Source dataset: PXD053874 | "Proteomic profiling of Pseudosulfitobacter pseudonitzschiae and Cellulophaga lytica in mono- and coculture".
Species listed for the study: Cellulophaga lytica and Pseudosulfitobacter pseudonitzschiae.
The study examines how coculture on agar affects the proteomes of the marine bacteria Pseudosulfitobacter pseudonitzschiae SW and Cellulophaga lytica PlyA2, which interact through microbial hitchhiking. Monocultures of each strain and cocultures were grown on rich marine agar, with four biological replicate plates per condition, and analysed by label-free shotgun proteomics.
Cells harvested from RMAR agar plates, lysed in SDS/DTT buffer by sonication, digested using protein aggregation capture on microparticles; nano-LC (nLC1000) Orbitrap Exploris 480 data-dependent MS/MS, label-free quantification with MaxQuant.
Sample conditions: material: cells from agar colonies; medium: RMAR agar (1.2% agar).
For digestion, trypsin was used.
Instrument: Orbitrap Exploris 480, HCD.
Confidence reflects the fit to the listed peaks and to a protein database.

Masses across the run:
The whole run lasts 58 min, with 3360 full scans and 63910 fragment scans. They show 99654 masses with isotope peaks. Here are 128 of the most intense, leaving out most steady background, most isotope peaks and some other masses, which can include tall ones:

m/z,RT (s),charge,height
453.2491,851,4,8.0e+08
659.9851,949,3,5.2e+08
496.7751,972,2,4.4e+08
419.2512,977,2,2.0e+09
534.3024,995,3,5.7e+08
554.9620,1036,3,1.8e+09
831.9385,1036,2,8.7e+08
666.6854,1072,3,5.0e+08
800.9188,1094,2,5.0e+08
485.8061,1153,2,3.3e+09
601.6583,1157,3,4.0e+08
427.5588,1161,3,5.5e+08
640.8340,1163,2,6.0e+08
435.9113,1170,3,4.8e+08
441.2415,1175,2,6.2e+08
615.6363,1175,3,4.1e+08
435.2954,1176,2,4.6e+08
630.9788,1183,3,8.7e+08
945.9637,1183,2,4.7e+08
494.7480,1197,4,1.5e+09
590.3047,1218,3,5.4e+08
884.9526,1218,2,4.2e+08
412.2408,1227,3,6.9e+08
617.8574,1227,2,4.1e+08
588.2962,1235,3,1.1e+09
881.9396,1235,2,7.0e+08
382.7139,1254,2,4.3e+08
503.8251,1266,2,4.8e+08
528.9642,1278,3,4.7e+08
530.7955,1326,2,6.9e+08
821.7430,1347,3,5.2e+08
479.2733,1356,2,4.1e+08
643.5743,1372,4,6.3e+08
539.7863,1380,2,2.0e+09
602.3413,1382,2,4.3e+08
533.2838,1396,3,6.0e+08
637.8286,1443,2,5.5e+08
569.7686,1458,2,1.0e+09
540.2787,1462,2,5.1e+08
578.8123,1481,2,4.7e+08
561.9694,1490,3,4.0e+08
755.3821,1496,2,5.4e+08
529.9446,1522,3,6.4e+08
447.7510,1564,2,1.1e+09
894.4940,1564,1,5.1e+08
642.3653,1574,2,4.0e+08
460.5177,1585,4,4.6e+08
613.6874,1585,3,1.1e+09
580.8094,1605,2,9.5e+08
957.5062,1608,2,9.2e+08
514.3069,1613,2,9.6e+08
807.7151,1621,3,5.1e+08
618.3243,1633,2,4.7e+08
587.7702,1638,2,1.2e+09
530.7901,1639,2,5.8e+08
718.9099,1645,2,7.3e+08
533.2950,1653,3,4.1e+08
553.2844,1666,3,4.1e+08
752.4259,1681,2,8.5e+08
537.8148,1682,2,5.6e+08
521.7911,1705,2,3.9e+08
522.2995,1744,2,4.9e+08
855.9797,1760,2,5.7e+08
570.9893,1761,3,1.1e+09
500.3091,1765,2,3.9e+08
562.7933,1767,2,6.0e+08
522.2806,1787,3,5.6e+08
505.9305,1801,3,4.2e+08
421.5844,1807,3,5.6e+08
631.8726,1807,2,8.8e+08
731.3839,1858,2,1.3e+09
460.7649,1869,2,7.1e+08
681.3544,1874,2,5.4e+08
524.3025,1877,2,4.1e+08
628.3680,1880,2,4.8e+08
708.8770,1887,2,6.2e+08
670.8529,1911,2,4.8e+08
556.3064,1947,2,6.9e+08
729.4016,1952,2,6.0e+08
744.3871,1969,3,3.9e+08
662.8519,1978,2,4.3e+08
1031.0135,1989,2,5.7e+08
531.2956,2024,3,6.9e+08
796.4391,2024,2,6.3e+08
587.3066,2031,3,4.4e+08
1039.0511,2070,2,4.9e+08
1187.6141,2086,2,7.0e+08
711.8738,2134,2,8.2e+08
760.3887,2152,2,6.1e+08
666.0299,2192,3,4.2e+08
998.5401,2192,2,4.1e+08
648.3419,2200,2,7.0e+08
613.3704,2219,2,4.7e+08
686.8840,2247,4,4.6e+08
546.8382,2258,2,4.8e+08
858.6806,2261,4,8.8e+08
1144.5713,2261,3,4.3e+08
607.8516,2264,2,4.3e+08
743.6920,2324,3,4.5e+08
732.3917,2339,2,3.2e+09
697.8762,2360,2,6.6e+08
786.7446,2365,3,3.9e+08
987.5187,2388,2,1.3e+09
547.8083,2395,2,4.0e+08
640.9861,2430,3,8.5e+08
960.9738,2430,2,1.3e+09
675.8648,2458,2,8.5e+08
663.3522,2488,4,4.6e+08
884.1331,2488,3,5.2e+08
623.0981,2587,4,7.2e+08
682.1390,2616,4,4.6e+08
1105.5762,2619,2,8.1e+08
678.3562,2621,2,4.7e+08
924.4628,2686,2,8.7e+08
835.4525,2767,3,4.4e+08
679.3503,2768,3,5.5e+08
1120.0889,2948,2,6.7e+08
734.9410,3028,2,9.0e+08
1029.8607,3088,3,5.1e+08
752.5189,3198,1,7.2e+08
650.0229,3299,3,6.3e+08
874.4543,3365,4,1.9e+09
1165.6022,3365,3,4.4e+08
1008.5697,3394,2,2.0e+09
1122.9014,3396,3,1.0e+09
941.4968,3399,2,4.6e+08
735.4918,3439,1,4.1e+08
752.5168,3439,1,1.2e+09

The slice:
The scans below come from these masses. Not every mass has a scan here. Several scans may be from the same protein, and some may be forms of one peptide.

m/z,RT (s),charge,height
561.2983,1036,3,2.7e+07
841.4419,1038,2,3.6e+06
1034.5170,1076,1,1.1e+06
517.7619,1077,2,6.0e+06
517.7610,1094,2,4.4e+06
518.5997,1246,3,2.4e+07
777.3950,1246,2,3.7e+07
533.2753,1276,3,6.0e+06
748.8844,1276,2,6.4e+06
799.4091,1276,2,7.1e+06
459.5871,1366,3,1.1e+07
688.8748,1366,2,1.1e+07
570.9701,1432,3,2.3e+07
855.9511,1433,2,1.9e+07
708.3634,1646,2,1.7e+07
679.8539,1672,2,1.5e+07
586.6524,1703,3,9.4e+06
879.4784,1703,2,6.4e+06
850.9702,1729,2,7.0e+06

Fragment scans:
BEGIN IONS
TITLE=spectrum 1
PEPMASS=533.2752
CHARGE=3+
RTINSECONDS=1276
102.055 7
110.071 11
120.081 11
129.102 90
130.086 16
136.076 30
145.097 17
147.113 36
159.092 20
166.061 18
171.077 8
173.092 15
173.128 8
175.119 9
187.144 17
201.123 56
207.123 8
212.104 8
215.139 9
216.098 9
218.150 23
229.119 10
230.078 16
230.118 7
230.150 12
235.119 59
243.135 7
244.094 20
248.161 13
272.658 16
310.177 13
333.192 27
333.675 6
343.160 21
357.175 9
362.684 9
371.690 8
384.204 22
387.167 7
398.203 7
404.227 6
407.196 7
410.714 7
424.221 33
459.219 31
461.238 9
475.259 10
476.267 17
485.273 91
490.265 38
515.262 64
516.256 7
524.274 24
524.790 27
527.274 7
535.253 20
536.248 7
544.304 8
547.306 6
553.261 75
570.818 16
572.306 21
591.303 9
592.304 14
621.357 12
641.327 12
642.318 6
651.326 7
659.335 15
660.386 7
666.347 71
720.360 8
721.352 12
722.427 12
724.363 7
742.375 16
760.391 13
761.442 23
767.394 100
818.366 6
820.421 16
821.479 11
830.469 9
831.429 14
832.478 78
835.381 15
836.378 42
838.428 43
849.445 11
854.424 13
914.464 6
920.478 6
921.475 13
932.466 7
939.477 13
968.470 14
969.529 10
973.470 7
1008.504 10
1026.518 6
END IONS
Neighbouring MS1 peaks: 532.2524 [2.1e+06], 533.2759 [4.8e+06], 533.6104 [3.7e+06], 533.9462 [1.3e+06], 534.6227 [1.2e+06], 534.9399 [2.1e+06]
Interpretation: TKNDLSTATLENYK - 0.99
Protein: Thiol peroxidase (tpx, F0RDA7)
Assignments:
ion	m/z
immonium E	102.055
y(1)-H2O	129.102
y(1)-NH3	130.086
immonium Y	136.076
y(1)	147.113
b(4)++	230.118
b(2)	230.150
y(2)	310.177
y(5)++	333.675
int NDL	343.160
int LEN	357.175
b(7)-H2O++	371.690
y(6)++	384.204
y(3)-NH3	407.196
y(7)-H2O++	410.714
y(3)	424.221
b(4)	459.219
y(8)-H2O++	461.238
prec-H2O+++	527.274
y(4)-H2O	535.253
y(4)	553.261
b(5)	572.306
b(6)-H2O	641.327
b(6)-NH3	642.318
b(6)	659.335
y(5)	666.347
b(7)-H2O	742.375
b(7)	760.391
y(6)	767.394
y(7)-H2O	820.421
b(8)	831.429
y(7)	838.428
b(9)-H2O	914.464
y(8)-H2O	921.475
b(9)	932.466
y(8)	939.477
y(9)-H2O	1008.504
y(9)	1026.518

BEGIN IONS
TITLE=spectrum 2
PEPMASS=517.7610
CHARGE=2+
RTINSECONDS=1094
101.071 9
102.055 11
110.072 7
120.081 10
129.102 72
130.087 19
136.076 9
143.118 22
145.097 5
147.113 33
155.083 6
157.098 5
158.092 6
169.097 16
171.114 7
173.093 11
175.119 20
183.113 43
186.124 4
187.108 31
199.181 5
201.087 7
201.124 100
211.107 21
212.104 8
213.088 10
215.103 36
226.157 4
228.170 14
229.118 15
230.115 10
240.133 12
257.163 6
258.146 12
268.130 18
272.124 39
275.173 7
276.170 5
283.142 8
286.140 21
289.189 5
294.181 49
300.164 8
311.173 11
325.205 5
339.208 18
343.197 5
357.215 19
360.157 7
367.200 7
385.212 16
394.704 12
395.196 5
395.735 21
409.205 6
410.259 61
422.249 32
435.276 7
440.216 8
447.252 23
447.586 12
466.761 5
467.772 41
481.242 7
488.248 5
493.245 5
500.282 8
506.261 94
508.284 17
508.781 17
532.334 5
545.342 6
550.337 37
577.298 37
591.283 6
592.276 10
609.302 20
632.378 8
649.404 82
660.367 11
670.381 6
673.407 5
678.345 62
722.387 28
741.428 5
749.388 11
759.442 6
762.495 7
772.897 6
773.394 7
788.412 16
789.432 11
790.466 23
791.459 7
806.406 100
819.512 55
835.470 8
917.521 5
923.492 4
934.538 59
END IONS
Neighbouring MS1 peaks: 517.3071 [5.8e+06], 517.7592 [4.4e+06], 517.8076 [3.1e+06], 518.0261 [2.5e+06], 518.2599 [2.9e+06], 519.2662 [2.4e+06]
Interpretation: EVGATAPDFK - 0.99
Protein: Thiol peroxidase (tpx, F0RDA7)
Assignments:
ion	m/z
a(1)	102.055
immonium F	120.081
y(1)-H2O	129.102
y(1)-NH3	130.087
y(1)	147.113
a(2)	201.124
b(2)-H2O	211.107
int GAT-H2O	212.104
b(2)	229.118
int GAT	230.115
a(3)	258.146
b(3)-H2O	268.130
y(2)-H2O	276.170
b(3)	286.140
y(2)	294.181
int PDF	360.157
y(8)-H2O++	394.704
y(8)-NH3++	395.196
y(3)	409.205
b(5)-H2O	440.216
y(4)-H2O	488.248
y(4)	506.261
y(5)	577.298
y(6)	678.345
y(7)	749.388
y(8)	806.406

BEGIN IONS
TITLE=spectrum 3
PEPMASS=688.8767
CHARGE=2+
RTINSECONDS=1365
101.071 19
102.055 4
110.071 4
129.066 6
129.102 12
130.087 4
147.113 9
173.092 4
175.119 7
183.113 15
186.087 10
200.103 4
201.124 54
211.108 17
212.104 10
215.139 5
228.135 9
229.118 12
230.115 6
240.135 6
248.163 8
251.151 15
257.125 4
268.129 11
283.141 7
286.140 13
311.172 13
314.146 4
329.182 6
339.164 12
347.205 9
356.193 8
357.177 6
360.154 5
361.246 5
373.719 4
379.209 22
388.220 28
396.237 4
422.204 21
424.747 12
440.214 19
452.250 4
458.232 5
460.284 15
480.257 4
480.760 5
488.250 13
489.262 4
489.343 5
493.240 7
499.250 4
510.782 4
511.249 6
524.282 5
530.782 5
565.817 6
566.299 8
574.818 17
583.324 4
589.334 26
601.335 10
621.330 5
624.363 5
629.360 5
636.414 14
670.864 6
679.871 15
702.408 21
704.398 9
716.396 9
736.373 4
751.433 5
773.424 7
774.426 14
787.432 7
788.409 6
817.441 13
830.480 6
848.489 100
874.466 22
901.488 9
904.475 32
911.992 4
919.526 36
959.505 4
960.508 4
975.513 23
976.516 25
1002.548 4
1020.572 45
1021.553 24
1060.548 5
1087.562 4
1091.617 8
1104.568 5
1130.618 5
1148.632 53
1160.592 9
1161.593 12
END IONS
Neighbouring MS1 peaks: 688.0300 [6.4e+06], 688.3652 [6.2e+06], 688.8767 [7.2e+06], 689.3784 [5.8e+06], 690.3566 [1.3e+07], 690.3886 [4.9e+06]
Relative to scan 2, this peptide measures about 342.23 Da heavier. The peaks in common include that scan's b(2), b(3) and y(1). Shifted by that mass: that scan's y(2) to 636.414 (y(5) here), y(3) to 751.433 (y(6) here), y(4) to 848.489 (y(7) here), y(5) to 919.526 (y(8) here), y(6) to 1020.572 (y(9) here).
Interpretation: EVGATAPDFKLTK - 0.99
Protein: Thiol peroxidase (tpx, F0RDA7)
Assignments:
ion	m/z
int GA-CO	101.071
a(1)	102.055
int GA	129.066
y(1)-H2O	129.102
y(1)-NH3	130.087
y(1)	147.113
int AT	173.092
a(2)	201.124
b(2)-H2O	211.108
int GAT-H2O	212.104
int LT	215.139
int VGA	228.135
b(2)	229.118
int GAT	230.115
y(2)	248.163
b(3)-H2O	268.129
b(3)	286.140
a(4)	329.182
b(4)-H2O	339.164
b(4)	357.177
int PDF	360.154
y(3)	361.246
y(7)++	424.747
b(5)-H2O	440.214
b(5)	458.232
int PDFK	488.250
y(4)	489.343
y(9)++	510.782
b(6)-H2O	511.249
y(11)-H2O++	565.817
y(11)-NH3++	566.299
y(11)++	574.818
int PDFKL	601.335
y(12)++	624.363
y(5)	636.414
prec-H2O++	679.871
y(6)	751.433
y(7)-H2O	830.480
y(7)	848.489
y(8)	919.526
y(9)-H2O	1002.548
y(9)	1020.572
y(10)	1091.617
y(11)-H2O	1130.618
y(11)	1148.632

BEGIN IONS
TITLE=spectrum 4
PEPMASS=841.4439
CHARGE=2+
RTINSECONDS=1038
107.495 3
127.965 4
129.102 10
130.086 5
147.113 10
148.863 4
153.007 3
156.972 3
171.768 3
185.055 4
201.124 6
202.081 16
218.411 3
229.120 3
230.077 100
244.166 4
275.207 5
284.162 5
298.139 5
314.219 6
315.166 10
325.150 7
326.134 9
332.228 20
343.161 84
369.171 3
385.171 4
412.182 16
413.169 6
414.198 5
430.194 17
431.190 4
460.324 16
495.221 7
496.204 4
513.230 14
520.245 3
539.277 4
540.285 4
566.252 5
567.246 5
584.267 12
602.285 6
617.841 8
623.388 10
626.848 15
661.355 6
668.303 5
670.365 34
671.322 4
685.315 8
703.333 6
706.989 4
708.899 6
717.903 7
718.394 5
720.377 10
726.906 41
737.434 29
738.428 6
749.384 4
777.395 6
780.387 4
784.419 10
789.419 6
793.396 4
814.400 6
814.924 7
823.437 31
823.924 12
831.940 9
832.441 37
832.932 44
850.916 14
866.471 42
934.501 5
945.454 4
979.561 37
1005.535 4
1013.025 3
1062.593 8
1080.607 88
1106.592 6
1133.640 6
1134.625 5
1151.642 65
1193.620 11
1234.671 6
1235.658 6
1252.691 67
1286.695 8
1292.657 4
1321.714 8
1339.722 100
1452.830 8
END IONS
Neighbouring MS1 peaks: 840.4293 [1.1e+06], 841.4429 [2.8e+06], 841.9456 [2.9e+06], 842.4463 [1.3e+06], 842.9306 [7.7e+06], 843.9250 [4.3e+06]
Interpretation: NDLSTATLENYKGKK - 0.99
Protein: Thiol peroxidase (tpx, F0RDA7)
Assignments:
ion	m/z
y(1)-H2O	129.102
y(1)-NH3	130.086
y(1)	147.113
int LS	201.124
a(2)	202.081
int DL	229.120
b(2)	230.077
y(2)	275.207
y(3)-H2O	314.219
a(3)	315.166
b(3)-H2O	325.150
b(3)-NH3	326.134
y(3)	332.228
b(3)	343.161
b(4)-H2O	412.182
b(4)-NH3	413.169
b(4)	430.194
y(4)	460.324
b(5)-H2O	513.230
int LENY	520.245
b(6)-H2O	584.267
y(11)-H2O++	617.841
y(5)	623.388
y(11)++	626.848
y(12)-H2O++	661.355
y(12)++	670.365
b(7)-H2O	685.315
b(7)	703.333
y(13)-H2O++	717.903
y(13)-NH3++	718.394
y(13)++	726.906
y(6)	737.434
y(14)++	784.419
prec-H2O++	832.441
prec-NH3++	832.932
y(7)	866.471
b(9)	945.454
y(8)	979.561
y(9)-H2O	1062.593
y(9)	1080.607
y(10)-H2O	1133.640
y(10)-NH3	1134.625
y(10)	1151.642
y(11)-H2O	1234.671
y(11)-NH3	1235.658
y(11)	1252.691
y(12)-H2O	1321.714
y(12)	1339.722

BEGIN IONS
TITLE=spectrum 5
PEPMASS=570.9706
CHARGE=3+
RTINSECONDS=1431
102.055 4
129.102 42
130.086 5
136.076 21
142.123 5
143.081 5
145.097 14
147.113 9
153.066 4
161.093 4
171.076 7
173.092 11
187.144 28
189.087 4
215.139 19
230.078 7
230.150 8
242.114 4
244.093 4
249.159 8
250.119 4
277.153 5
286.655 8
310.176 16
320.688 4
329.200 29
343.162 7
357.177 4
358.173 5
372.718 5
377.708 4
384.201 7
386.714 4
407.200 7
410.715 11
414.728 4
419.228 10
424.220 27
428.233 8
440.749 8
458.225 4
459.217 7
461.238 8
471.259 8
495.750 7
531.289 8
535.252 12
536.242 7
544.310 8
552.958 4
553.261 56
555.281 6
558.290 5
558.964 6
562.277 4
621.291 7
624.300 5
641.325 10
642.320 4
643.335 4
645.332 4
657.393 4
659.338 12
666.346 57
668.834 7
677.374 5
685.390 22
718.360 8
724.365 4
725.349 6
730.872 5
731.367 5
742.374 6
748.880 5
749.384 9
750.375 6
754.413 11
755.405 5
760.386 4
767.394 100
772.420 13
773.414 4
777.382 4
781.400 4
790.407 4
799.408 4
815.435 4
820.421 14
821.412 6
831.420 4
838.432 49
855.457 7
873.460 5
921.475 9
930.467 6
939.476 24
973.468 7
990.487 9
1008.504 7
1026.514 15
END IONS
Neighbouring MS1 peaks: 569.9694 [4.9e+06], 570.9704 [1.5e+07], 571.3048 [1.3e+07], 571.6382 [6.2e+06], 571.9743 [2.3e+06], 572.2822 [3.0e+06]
Compared with scan 1, this peptide measures about 113.09 Da heavier. The peaks in common include that scan's y(3), y(4), y(5), y(6), y(6)++, y(7), y(8) and y(9). Shifted by that mass, divided by the ion's charge: that scan's b(4)++ to 286.655 (b(5)++ here), b(5) to 685.390 (b(6) here), b(6) to 772.420 (b(7) here), b(7) to 873.460 (b(8) here).
Interpretation: LTKNDLSTATLENYK - 0.99
Protein: Thiol peroxidase (tpx, F0RDA7)
Assignments:
ion	m/z
immonium E	102.055
y(1)-H2O	129.102
y(1)-NH3	130.086
immonium Y	136.076
int TA-CO	145.097
y(1)	147.113
int ST-CO	161.093
int ST-H2O	171.076
int TA	173.092
a(2)	187.144
int ST	189.087
b(2)	215.139
int ND	230.078
int TK	230.150
int EN	244.093
b(5)++	286.655
y(2)	310.176
int NDL	343.162
int LEN	357.177
int KND	358.173
b(7)-H2O++	377.708
y(6)++	384.201
b(7)++	386.714
y(7)-H2O++	410.715
y(3)	424.220
b(8)-H2O++	428.233
int TLEN	458.225
int TKND	459.217
y(8)-H2O++	461.238
int KNDL	471.259
y(4)-H2O	535.252
y(4)	553.261
b(5)-NH3	555.281
a(6)	657.393
y(5)	666.346
b(6)	685.390
y(13)++	748.880
y(6)-H2O	749.384
y(6)-NH3	750.375
b(7)-H2O	754.413
y(6)	767.394
b(7)	772.420
y(14)-H2O++	790.407
y(14)++	799.408
y(7)-H2O	820.421
y(7)-NH3	821.412
y(7)	838.432
b(8)-H2O	855.457
b(8)	873.460
y(8)-H2O	921.475
y(8)	939.476
y(9)-H2O	1008.504
y(9)	1026.514

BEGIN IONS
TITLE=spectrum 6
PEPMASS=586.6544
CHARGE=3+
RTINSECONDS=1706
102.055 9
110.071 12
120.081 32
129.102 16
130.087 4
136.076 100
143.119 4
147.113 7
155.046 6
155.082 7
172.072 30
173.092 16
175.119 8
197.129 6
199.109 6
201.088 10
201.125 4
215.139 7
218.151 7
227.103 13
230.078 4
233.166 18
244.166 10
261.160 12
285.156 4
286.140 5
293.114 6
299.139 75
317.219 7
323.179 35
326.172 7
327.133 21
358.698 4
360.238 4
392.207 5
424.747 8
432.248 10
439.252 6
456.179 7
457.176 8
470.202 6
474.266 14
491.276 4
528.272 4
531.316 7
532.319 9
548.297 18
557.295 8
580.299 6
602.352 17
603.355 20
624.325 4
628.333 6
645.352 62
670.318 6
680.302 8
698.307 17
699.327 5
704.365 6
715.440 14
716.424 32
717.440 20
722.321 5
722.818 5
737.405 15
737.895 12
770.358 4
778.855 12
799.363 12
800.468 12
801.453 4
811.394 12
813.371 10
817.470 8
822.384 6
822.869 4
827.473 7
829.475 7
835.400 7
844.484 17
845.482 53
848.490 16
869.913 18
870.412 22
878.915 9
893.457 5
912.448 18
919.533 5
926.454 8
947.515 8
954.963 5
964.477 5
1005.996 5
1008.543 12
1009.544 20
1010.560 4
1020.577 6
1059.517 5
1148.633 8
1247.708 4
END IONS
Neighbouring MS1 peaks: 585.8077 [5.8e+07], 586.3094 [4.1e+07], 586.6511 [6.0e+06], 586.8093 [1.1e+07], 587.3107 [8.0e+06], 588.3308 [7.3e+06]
Relative to scan 3, this peptide measures about 381.20 Da heavier. The peaks in common include that scan's y(1), y(7), y(7)++, y(8), y(9) and y(11).
Interpretation: GNLPEVGATAPDFKLTK - 0.90
Protein: Thiol peroxidase (tpx, F0RDA7)
Assignments:
ion	m/z
immonium E	102.055
immonium F	120.081
y(1)-H2O	129.102
y(1)-NH3	130.087
y(1)	147.113
b(2)-NH3	155.046
b(2)	172.072
b(3)	285.156
y(7)++	424.747
y(14)++	737.405
y(7)	848.490
y(8)	919.533
y(9)	1020.577
y(11)	1148.633
y(12)	1247.708

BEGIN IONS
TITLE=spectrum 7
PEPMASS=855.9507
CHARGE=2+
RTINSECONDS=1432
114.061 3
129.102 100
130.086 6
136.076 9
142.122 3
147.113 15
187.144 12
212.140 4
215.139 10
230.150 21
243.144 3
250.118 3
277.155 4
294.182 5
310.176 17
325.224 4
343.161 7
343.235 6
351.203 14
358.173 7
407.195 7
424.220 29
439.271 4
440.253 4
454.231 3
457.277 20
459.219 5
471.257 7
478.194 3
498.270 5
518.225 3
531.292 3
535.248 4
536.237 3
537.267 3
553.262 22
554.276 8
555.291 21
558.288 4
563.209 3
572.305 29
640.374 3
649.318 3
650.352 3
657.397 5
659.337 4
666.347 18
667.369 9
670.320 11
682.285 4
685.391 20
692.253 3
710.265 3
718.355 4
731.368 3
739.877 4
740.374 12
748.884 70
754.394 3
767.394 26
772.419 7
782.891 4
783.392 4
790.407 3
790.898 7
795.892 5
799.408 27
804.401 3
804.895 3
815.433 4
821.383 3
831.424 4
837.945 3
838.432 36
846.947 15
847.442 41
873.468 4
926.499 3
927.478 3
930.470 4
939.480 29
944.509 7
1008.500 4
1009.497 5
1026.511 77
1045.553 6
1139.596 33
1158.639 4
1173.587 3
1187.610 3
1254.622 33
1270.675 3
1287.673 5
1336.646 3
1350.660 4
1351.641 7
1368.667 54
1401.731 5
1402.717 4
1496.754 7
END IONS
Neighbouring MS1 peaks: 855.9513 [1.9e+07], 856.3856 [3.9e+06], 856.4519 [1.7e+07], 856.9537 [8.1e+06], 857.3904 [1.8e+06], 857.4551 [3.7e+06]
The same neutral mass as scan 5, in a different charge state and at about the same time. Recurring here: scan 5's y(4), y(5), y(6), y(7), y(8), y(9), y(13)++ and y(14)++.
Interpretation: LTKNDLSTATLENYK - 0.99
Protein: Thiol peroxidase (tpx, F0RDA7)
Assignments:
ion	m/z
y(1)-H2O	129.102
y(1)-NH3	130.086
immonium Y	136.076
y(1)	147.113
a(2)	187.144
int TK-H2O	212.140
b(2)	215.139
int TK	230.150
int KN	243.144
y(2)	310.176
b(3)-H2O	325.224
int NDL	343.161
b(3)	343.235
int KND	358.173
y(3)-NH3	407.195
y(3)	424.220
b(4)-H2O	439.271
b(4)-NH3	440.253
b(4)	457.277
int TKND	459.219
int KNDL	471.257
y(4)-H2O	535.248
y(4)-NH3	536.237
y(4)	553.262
b(5)	572.305
y(5)-NH3	649.318
a(6)	657.397
y(5)	666.347
b(6)	685.391
y(13)-H2O++	739.877
y(13)-NH3++	740.374
y(13)++	748.884
y(6)	767.394
b(7)	772.419
b(14)++	782.891
b(14)++ 13C	783.392
y(14)-H2O++	790.407
y(14)-NH3++	790.898
y(14)++	799.408
y(7)	838.432
prec-H2O++	846.947
prec-NH3++	847.442
b(8)	873.468
b(9)-H2O	926.499
b(9)-NH3	927.478
y(8)	939.480
b(9)	944.509
y(9)-H2O	1008.500
y(9)-H2O 13C	1009.497
y(9)	1026.511
b(10)	1045.553
y(10)	1139.596
b(11)	1158.639
y(11)	1254.622
b(12)	1287.673
y(12)-H2O	1350.660
y(12)-NH3	1351.641
y(12)	1368.667
b(13)	1401.731
y(13)	1496.754

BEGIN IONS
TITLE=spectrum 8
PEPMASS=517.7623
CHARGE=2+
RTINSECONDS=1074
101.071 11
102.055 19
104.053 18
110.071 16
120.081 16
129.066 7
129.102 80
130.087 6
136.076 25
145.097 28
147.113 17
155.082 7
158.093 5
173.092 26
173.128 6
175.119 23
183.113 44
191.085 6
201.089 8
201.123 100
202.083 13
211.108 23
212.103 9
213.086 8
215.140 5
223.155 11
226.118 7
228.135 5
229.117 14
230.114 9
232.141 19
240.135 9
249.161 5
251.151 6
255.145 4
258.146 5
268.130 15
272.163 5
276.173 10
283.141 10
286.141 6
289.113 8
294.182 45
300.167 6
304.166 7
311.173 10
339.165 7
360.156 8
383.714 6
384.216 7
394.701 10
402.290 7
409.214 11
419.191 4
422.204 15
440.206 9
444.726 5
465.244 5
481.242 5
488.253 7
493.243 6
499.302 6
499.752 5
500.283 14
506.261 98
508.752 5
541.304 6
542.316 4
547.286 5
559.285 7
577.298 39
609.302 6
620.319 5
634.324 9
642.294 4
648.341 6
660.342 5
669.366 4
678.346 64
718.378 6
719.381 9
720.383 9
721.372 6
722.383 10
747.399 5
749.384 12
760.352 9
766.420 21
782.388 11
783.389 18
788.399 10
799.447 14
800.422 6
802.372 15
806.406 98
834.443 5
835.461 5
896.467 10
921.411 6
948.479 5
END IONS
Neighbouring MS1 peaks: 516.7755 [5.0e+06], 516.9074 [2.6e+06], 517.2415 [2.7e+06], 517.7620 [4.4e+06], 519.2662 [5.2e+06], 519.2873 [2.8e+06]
Same precursor as scan 2 and at about the same time. Recurring here: scan 2's b(3), y(1), y(2), y(4), y(5), y(6), y(7) and y(8).
Interpretation: EVGATAPDFK - 0.99
Protein: Thiol peroxidase (tpx, F0RDA7)
Assignments:
ion	m/z
int GA-CO	101.071
a(1)	102.055
immonium F	120.081
int GA	129.066
y(1)-H2O	129.102
y(1)-NH3	130.087
int AT-CO	145.097
y(1)	147.113
int AT-H2O	155.082
int AT	173.092
a(2)	201.123
b(2)-H2O	211.108
int GAT-H2O	212.103
int PD	213.086
int VGA	228.135
b(2)	229.117
int GAT	230.114
a(3)	258.146
b(3)-H2O	268.130
y(2)-H2O	276.173
b(3)	286.141
y(2)	294.182
b(4)-H2O	339.165
int PDF	360.156
y(8)-H2O++	394.701
y(9)-NH3++	444.726
y(4)-H2O	488.253
y(4)	506.261
prec-H2O++	508.752
y(5)-H2O	559.285
y(5)	577.298
y(6)-H2O	660.342
y(6)	678.346
y(7)	749.384
y(8)-H2O	788.399
y(8)	806.406

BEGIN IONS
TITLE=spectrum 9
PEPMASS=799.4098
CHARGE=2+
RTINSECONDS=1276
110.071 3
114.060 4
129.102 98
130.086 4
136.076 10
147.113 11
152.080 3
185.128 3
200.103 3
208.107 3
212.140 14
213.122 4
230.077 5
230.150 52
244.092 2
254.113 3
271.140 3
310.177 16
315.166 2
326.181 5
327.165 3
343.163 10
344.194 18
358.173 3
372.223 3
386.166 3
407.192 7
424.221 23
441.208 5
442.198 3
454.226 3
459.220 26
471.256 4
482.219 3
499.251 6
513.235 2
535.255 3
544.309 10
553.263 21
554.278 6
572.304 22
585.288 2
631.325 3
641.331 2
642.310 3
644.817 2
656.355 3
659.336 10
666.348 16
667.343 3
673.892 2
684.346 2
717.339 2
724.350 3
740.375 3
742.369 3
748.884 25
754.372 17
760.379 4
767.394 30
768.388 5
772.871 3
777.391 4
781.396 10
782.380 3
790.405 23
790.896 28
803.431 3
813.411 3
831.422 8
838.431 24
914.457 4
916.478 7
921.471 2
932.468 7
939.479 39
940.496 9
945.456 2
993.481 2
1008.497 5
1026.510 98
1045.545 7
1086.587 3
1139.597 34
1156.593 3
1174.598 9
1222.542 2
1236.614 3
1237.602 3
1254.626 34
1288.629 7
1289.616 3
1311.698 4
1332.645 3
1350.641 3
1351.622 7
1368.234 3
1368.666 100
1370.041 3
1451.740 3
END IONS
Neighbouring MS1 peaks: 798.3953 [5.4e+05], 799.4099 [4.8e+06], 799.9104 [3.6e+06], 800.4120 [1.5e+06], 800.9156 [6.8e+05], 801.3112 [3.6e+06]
Same neutral mass as scan 1, in a different charge state and at about the same time. Shared peaks include that scan's y(2), y(3), y(4), y(5), y(6), y(7), y(8) and y(9).
Interpretation: TKNDLSTATLENYK - 0.99
Protein: Thiol peroxidase (tpx, F0RDA7)
Assignments:
ion	m/z
y(1)-H2O	129.102
y(1)-NH3	130.086
immonium Y	136.076
y(1)	147.113
b(2)-H2O	212.140
b(2)-NH3	213.122
int ND	230.077
b(2)	230.150
int EN	244.092
y(2)	310.177
b(3)-H2O	326.181
b(3)-NH3	327.165
int NDL	343.163
b(3)	344.194
int KND	358.173
y(3)-NH3	407.192
y(3)	424.221
b(4)-H2O	441.208
b(4)-NH3	442.198
b(4)	459.220
int KNDL	471.256
y(4)-H2O	535.255
a(5)	544.309
y(4)	553.263
b(5)	572.304
b(6)-H2O	641.331
b(6)-NH3	642.310
b(12)++	644.817
b(6)	659.336
y(5)	666.348
y(13)-NH3++	740.375
b(7)-H2O	742.369
y(13)++	748.884
b(7)	760.379
y(6)	767.394
prec-H2O++	790.405
prec-NH3++	790.896
a(8)	803.431
b(8)-H2O	813.411
b(8)	831.422
y(7)	838.431
b(9)-H2O	914.457
y(8)-H2O	921.471
b(9)	932.468
y(8)	939.479
y(9)-H2O	1008.497
y(9)	1026.510
b(10)	1045.545
y(10)	1139.597
b(11)-H2O	1156.593
b(11)	1174.598
y(11)-H2O	1236.614
y(11)-NH3	1237.602
y(11)	1254.626
b(12)	1288.629
y(12)	1368.666

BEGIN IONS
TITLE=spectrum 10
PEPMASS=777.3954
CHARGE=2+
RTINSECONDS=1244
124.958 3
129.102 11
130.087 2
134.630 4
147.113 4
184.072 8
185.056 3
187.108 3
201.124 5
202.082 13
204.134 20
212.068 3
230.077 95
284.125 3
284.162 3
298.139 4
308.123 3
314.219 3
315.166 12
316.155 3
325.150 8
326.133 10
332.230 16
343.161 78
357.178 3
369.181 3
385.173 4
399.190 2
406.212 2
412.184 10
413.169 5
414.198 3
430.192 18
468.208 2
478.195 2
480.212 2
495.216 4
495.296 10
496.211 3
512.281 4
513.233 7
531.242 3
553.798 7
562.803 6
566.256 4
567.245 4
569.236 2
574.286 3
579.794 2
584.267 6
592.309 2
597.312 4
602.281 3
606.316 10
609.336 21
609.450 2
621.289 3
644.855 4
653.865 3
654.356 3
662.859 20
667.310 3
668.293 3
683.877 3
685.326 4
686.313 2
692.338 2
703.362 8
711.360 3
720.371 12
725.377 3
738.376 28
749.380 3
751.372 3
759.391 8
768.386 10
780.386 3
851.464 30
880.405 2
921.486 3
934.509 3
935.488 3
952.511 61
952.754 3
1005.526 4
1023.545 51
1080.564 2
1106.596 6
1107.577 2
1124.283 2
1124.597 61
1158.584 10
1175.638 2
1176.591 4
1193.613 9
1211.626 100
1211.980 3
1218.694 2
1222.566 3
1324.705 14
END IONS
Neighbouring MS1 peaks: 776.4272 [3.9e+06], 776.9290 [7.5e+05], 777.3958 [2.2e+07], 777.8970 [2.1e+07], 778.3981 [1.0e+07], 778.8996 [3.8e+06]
Compared with scan 4, this peptide measures about 128.10 Da lighter. Shared peaks include that scan's b(2), b(3), b(4) and y(1). Moved by the same mass: that scan's y(3) to 204.134 (y(2) here), y(4) to 332.230 (y(3) here), y(5) to 495.296 (y(4) here), y(6) to 609.336 (y(5) here), y(7) to 738.376 (y(6) here).
Interpretation: NDLSTATLENYKGK - 0.99
Protein: Thiol peroxidase (tpx, F0RDA7)
Assignments:
ion	m/z
y(1)-H2O	129.102
y(1)-NH3	130.087
y(1)	147.113
y(2)-NH3	187.108
int LS	201.124
a(2)	202.082
y(2)	204.134
b(2)-H2O	212.068
b(2)	230.077
y(3)-H2O	314.219
a(3)	315.166
b(3)-H2O	325.150
b(3)-NH3	326.133
y(3)	332.230
b(3)	343.161
int LEN	357.178
b(4)-H2O	412.184
b(4)-NH3	413.169
b(4)	430.192
y(4)	495.296
y(9)++	512.281
b(5)-H2O	513.233
b(5)	531.242
y(10)-H2O++	553.798
y(10)++	562.803
a(6)	574.286
b(6)-H2O	584.267
y(5)-NH3	592.309
y(11)-H2O++	597.312
b(6)	602.281
y(11)++	606.316
y(5)	609.336
y(12)++	662.859
b(12)-NH3++	667.310
y(13)-H2O++	711.360
y(13)++	720.371
y(6)	738.376
prec-H2O++	768.386
y(7)	851.464
y(8)-H2O	934.509
y(8)-NH3	935.488
y(8)	952.511
y(9)-H2O	1005.526
y(9)	1023.545
y(10)-H2O	1106.596
y(10)-NH3	1107.577
y(10)	1124.597
y(11)-H2O	1193.613
y(11)	1211.626
b(11)	1222.566
y(12)	1324.705

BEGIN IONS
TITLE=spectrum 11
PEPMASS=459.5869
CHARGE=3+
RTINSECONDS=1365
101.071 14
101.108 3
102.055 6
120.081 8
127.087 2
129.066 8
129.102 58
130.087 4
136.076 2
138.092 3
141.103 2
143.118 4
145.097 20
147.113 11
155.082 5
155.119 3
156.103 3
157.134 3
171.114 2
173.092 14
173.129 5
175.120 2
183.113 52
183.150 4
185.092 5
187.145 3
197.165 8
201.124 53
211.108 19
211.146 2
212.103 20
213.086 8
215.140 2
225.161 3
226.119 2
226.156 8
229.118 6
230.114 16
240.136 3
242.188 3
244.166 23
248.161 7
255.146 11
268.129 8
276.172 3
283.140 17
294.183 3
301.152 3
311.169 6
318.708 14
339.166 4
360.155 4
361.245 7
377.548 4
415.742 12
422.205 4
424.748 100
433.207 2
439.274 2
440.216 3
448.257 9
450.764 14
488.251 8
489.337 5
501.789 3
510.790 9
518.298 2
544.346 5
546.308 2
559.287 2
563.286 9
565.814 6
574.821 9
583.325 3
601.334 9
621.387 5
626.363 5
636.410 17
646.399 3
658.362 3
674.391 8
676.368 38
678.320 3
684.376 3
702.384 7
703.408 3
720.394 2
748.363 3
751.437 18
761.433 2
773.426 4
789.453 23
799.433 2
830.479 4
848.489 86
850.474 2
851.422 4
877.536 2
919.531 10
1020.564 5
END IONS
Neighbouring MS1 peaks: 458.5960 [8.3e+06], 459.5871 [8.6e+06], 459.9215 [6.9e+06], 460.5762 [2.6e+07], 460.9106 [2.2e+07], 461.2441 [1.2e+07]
Same neutral mass as scan 3, at another charge and at about the same time. Recurring here: that scan's y(5), y(6), y(7), y(7)++, y(8), y(9), y(9)++ and y(11)++.
Interpretation: EVGATAPDFKLTK - 0.99
Protein: Thiol peroxidase (tpx, F0RDA7)
Assignments:
ion	m/z
int GA-CO	101.071
immonium K	101.108
a(1)	102.055
immonium F	120.081
int GA	129.066
y(1)-H2O	129.102
y(1)-NH3	130.087
int AT-CO	145.097
y(1)	147.113
int AT-H2O	155.082
int AT	173.092
int PD-CO	185.092
int LT-CO	187.145
a(2)	201.124
b(2)-H2O	211.108
int GAT-H2O	212.103
int PD	213.086
int LT	215.140
b(2)	229.118
int GAT	230.114
int KL	242.188
y(2)	248.161
b(3)-H2O	268.129
int FK	276.172
int GATA	301.152
y(5)++	318.708
b(4)-H2O	339.166
int PDF	360.155
y(3)	361.245
y(7)-H2O++	415.742
y(7)++	424.748
b(5)-H2O	440.216
int PDFK	488.251
y(4)	489.337
y(9)-H2O++	501.789
y(9)++	510.790
y(10)++	546.308
y(11)-H2O++	565.814
y(11)++	574.821
int PDFKL	601.334
y(5)	636.410
int PDFKLT	702.384
y(6)	751.437
y(7)-H2O	830.479
y(7)	848.489
y(8)	919.531
y(9)	1020.564

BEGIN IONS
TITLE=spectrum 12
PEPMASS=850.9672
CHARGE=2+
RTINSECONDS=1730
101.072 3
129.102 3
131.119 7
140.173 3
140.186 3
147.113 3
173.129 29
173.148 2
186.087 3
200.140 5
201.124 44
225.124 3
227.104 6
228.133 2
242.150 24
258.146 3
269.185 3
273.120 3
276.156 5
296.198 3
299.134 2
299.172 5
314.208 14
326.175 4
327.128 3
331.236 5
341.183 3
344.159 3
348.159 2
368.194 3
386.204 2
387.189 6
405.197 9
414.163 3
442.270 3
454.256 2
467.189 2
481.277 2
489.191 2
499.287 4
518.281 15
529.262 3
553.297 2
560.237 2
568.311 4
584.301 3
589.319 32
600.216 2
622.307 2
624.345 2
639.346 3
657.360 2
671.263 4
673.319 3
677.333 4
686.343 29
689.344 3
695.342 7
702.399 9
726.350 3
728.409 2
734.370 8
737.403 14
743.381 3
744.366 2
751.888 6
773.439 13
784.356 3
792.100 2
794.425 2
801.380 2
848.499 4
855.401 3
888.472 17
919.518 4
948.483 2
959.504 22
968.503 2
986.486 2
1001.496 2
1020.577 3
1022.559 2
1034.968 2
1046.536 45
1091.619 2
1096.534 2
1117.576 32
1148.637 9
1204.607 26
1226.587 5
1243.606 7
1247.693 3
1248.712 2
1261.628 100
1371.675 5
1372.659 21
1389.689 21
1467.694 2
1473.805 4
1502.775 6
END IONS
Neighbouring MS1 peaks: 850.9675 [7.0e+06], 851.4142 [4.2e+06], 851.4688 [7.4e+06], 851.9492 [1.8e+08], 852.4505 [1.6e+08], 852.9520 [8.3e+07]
Against scan 6, this peptide measures about 57.02 Da lighter. Shared peaks include scan 6's y(1), y(7), y(8), y(9), y(11), y(12) and y(14)++. Moved by the same mass: scan 6's b(3) to 228.133 (b(2) here).
Interpretation: NLPEVGATAPDFKLTK - 0.80; or none of these - 0.20
Protein: Thiol peroxidase (tpx, F0RDA7), if the peptide is right
Assignments:
ion	m/z
y(1)-H2O	129.102
y(1)	147.113
a(2)	200.140
b(2)	228.133
b(5)	553.297
y(12)++	624.345
y(14)-H2O++	728.409
y(14)++	737.403
y(7)	848.499
y(8)	919.518
y(9)	1020.577
y(10)	1091.619
y(11)	1148.637
y(12)	1247.693
y(14)	1473.805

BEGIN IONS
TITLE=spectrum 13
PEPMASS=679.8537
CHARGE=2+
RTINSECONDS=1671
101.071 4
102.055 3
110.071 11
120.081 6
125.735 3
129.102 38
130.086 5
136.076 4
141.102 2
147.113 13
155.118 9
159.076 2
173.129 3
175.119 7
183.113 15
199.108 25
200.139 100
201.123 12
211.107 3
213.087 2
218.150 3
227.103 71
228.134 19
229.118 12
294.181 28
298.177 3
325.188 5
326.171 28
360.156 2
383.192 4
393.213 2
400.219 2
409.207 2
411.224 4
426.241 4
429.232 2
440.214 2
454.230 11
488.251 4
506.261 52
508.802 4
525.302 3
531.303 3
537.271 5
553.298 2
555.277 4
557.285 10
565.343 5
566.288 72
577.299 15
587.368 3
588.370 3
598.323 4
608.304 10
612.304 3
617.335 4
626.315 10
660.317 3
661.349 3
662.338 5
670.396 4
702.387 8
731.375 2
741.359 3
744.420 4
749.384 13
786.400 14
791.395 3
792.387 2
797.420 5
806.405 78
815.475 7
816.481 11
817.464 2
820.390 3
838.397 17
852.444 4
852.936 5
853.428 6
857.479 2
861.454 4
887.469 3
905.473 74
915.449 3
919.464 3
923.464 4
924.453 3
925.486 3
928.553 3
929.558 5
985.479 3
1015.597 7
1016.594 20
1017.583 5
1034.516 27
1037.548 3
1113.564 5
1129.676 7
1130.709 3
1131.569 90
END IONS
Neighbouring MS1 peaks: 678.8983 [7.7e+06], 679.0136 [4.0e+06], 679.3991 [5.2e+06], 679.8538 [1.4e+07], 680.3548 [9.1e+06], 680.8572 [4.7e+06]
Against scan 8, this peptide measures about 324.18 Da heavier. Shared peaks include that scan's y(1), y(2), y(4), y(5), y(7) and y(8). Moved by the same mass: scan 8's b(2) to 553.298 (b(5) here).
Interpretation: NLPEVGATAPDFK - 0.99
Protein: Thiol peroxidase (tpx, F0RDA7)
Assignments:
ion	m/z
immonium E	102.055
immonium F	120.081
y(1)-H2O	129.102
y(1)-NH3	130.086
y(1)	147.113
int PE-CO	199.108
a(2)	200.139
int EV-CO	201.123
b(2)-NH3	211.107
int PD	213.087
int PE	227.103
b(2)	228.134
int EV	229.118
y(2)	294.181
b(3)	325.188
int PEV	326.171
int PDF	360.156
int PEVG	383.192
y(3)	409.207
b(4)	454.230
y(4)-H2O	488.251
y(4)	506.261
a(5)	525.302
b(5)	553.298
int PEVGAT	555.277
y(11)-H2O++	557.285
y(11)++	566.288
y(5)	577.299
y(7)-H2O	731.375
y(7)	749.384
y(8)	806.405
y(9)-H2O	887.469
y(9)	905.473
y(10)	1034.516
y(11)-H2O	1113.564
y(11)	1131.569

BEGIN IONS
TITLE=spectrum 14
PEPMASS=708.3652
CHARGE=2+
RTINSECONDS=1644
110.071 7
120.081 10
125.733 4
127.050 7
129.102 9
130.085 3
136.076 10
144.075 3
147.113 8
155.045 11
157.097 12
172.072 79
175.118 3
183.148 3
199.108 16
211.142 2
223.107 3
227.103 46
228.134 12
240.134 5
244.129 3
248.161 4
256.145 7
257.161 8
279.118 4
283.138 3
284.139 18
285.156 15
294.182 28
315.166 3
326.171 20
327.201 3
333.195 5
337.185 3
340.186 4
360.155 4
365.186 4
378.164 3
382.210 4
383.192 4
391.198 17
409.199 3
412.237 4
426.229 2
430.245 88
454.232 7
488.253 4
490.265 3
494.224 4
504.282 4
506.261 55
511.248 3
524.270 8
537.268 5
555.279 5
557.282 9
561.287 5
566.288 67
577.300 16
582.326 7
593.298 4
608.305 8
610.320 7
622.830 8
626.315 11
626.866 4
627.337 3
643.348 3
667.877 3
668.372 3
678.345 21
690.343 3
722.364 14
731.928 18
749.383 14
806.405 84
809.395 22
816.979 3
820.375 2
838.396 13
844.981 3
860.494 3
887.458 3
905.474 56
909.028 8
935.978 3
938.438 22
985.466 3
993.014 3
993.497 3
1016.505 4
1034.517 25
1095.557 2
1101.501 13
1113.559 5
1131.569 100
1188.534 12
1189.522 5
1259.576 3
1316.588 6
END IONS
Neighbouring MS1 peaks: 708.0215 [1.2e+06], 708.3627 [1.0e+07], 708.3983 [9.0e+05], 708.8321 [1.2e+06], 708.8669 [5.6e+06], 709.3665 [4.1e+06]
Relative to scan 13, the neutral mass is about 57.02 Da heavier. Recurring here: that scan's y(4), y(5), y(7), y(8), y(9), y(10), y(11) and y(11)++. Shifted by that mass: that scan's b(2) to 285.156 (b(3) here), b(3) to 382.210 (b(4) here), b(4) to 511.248 (b(5) here), b(5) to 610.320 (b(6) here).
Interpretation: GNLPEVGATAPDFK - 0.99
Protein: Thiol peroxidase (tpx, F0RDA7)
Assignments:
ion	m/z
immonium F	120.081
y(1)-H2O	129.102
y(1)-NH3	130.085
a(2)	144.075
y(1)	147.113
b(2)-NH3	155.045
int VG	157.097
b(2)	172.072
int LP-CO	183.148
int PE-CO	199.108
int LP	211.142
int PE	227.103
int NL	228.134
int ATA	244.129
a(3)	257.161
b(3)	285.156
y(2)	294.182
int PEV	326.171
int LPE	340.186
int PDF	360.155
b(4)-NH3	365.186
b(4)	382.210
int PEVG	383.192
y(3)-H2O	391.198
int NLPE	454.232
y(4)-H2O	488.253
b(5)-NH3	494.224
y(4)	506.261
b(5)	511.248
int PEVGAT	555.279
y(11)-H2O++	557.282
y(11)++	566.288
y(5)	577.300
a(6)	582.326
b(6)-NH3	593.298
b(6)	610.320
y(12)++	622.830
y(6)	678.345
y(7)	749.383
y(8)	806.405
y(9)-H2O	887.458
y(9)	905.474
y(10)-H2O	1016.505
y(10)	1034.517
y(11)-H2O	1113.559
y(11)	1131.569

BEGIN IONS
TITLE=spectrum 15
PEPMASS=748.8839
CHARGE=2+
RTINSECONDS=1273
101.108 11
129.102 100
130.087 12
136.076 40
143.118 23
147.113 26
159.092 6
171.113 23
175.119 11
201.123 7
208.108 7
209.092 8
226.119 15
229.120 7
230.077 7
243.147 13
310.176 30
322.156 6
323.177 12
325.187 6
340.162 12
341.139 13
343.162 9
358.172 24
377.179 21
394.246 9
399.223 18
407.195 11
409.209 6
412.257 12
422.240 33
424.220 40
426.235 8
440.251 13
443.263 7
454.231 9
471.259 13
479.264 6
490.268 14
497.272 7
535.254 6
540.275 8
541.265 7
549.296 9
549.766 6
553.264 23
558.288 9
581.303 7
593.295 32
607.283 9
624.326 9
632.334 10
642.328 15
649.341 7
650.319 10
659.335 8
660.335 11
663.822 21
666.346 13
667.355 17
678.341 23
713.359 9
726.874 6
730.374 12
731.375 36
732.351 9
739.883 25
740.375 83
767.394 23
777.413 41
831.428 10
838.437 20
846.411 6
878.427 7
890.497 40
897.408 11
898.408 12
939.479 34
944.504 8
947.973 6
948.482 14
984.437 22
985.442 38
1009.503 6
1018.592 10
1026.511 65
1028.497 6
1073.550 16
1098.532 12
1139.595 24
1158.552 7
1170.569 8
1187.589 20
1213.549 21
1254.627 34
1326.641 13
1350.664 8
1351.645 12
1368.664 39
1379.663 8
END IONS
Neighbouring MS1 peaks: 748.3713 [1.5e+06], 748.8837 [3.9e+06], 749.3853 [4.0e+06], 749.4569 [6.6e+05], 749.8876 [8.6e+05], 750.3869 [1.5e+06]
Compared with scan 1, this peptide measures about 101.05 Da lighter. The two peak together, so the shorter may have broken off the longer in the ion source. The peaks in common include that scan's y(2), y(3), y(4), y(5), y(6), y(7), y(8) and y(9). Shifted by that mass: scan 1's b(4) to 358.172 (b(3) here), b(5) to 471.259 (b(4) here), b(6) to 558.288 (b(5) here), b(7) to 659.335 (b(6) here), b(8) to 730.374 (b(7) here).
Interpretation: KNDLSTATLENYK - 0.99
Protein: Thiol peroxidase (tpx, F0RDA7)
Assignments:
ion	m/z
a(1)	101.108
y(1)-H2O	129.102
y(1)-NH3	130.087
immonium Y	136.076
y(1)	147.113
int LS	201.123
b(2)-NH3	226.119
int DL	229.120
int ND	230.077
b(2)	243.147
y(2)	310.176
b(3)-H2O	340.162
int NDL	343.162
b(3)	358.172
y(3)-NH3	407.195
y(3)	424.220
a(4)	443.263
b(4)-NH3	454.231
b(4)	471.259
y(4)-H2O	535.254
b(5)-H2O	540.275
b(5)-NH3	541.265
y(4)	553.264
b(5)	558.288
b(6)	659.335
y(5)	666.346
b(7)	730.374
prec-H2O++	739.883
prec-NH3++	740.375
y(6)	767.394
b(8)	831.428
y(7)	838.437
y(8)	939.479
b(9)	944.504
y(9)	1026.511
b(10)	1073.550
y(10)	1139.595
b(11)-NH3	1170.569
b(11)	1187.589
y(11)	1254.627
b(12)	1350.664
y(12)-NH3	1351.645
y(12)	1368.664

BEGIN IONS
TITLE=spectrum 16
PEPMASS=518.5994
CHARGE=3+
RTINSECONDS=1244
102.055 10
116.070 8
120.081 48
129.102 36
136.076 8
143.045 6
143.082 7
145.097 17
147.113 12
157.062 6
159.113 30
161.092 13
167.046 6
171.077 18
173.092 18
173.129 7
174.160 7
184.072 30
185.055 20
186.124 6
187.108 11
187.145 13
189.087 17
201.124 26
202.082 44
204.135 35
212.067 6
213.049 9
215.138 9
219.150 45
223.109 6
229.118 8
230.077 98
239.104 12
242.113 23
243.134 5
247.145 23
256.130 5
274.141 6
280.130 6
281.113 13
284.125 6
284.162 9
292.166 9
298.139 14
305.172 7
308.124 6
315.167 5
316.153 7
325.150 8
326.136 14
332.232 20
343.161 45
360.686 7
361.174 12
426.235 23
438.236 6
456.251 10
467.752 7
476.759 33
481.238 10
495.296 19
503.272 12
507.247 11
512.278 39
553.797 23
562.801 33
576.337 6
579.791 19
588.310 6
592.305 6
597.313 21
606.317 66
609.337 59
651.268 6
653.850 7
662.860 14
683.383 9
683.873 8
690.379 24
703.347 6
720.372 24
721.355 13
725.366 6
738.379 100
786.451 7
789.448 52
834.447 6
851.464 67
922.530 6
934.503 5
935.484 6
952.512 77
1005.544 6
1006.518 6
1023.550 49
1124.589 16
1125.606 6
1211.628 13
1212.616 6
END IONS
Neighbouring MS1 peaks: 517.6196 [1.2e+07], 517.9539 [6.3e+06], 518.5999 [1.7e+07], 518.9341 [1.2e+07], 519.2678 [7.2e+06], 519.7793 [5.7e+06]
The same neutral mass as scan 10, in a different charge state and at about the same time. The peaks in common include that scan's y(9), y(9)++, y(10), y(10)++, y(11), y(11)++, y(12)++ and y(13)++.
Interpretation: NDLSTATLENYKGK - 0.99
Protein: Thiol peroxidase (tpx, F0RDA7)
Assignments:
ion	m/z
immonium E	102.055
y(1)-H2O	129.102
immonium Y	136.076
int TA-CO	145.097
y(1)	147.113
int ST-CO	161.092
int ST-H2O	171.077
int TA	173.092
int LS-CO	173.129
y(2)-H2O	186.124
y(2)-NH3	187.108
int TL-CO	187.145
int ST	189.087
int LS	201.124
a(2)	202.082
y(2)	204.135
b(2)-H2O	212.067
b(2)-NH3	213.049
int TL	215.138
int DL	229.118
b(2)	230.077
int LE	243.134
int TAT-H2O	256.130
int TAT	274.141
int YK	292.166
int DLS-H2O	298.139
y(5)++	305.172
a(3)	315.167
int DLS	316.153
b(3)-H2O	325.150
b(3)-NH3	326.136
y(3)	332.232
b(3)	343.161
y(6)-H2O++	360.686
int STAT	361.174
y(7)++	426.235
y(8)-H2O++	467.752
y(8)++	476.759
y(4)	495.296
y(9)-H2O++	503.272
y(9)++	512.278
y(10)-H2O++	553.797
y(10)++	562.801
y(5)-NH3	592.305
y(11)-H2O++	597.313
y(11)++	606.317
y(5)	609.337
y(12)-H2O++	653.850
y(12)++	662.860
y(13)++	720.372
y(6)-NH3	721.355
y(6)	738.379
y(7)	851.464
y(8)-H2O	934.503
y(8)-NH3	935.484
y(8)	952.512
y(9)-H2O	1005.544
y(9)-NH3	1006.518
y(9)	1023.550
y(10)	1124.589
y(11)	1211.628

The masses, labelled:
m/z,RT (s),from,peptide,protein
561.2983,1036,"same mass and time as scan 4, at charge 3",NDLSTATLENYKGKK,tpx
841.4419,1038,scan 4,NDLSTATLENYKGKK,tpx
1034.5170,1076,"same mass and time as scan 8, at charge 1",EVGATAPDFK,tpx
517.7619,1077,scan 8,EVGATAPDFK,tpx
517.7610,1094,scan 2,EVGATAPDFK,tpx
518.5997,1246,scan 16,NDLSTATLENYKGK,tpx
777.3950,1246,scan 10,NDLSTATLENYKGK,tpx
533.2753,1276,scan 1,TKNDLSTATLENYK,tpx
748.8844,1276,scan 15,KNDLSTATLENYK,tpx
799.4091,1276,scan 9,TKNDLSTATLENYK,tpx
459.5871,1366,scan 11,EVGATAPDFKLTK,tpx
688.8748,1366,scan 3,EVGATAPDFKLTK,tpx
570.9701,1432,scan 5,LTKNDLSTATLENYK,tpx
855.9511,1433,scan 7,LTKNDLSTATLENYK,tpx
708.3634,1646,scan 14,GNLPEVGATAPDFK,tpx
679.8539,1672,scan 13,NLPEVGATAPDFK,tpx
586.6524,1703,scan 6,GNLPEVGATAPDFKLTK,tpx
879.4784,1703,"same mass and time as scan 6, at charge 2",GNLPEVGATAPDFKLTK,tpx
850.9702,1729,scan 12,NLPEVGATAPDFKLTK (uncertain),"tpx, if the peptide is right"

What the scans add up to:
- Scans 1, 2, 3, 4, 5, 6, 7, 8, 9, 10, 11, 13, 14, 15 and 16: 10 peptides of Thiol peroxidase (tpx, F0RDA7). These scans cover residues 15-46 of its 165 residues. Scan 12 may belong here too.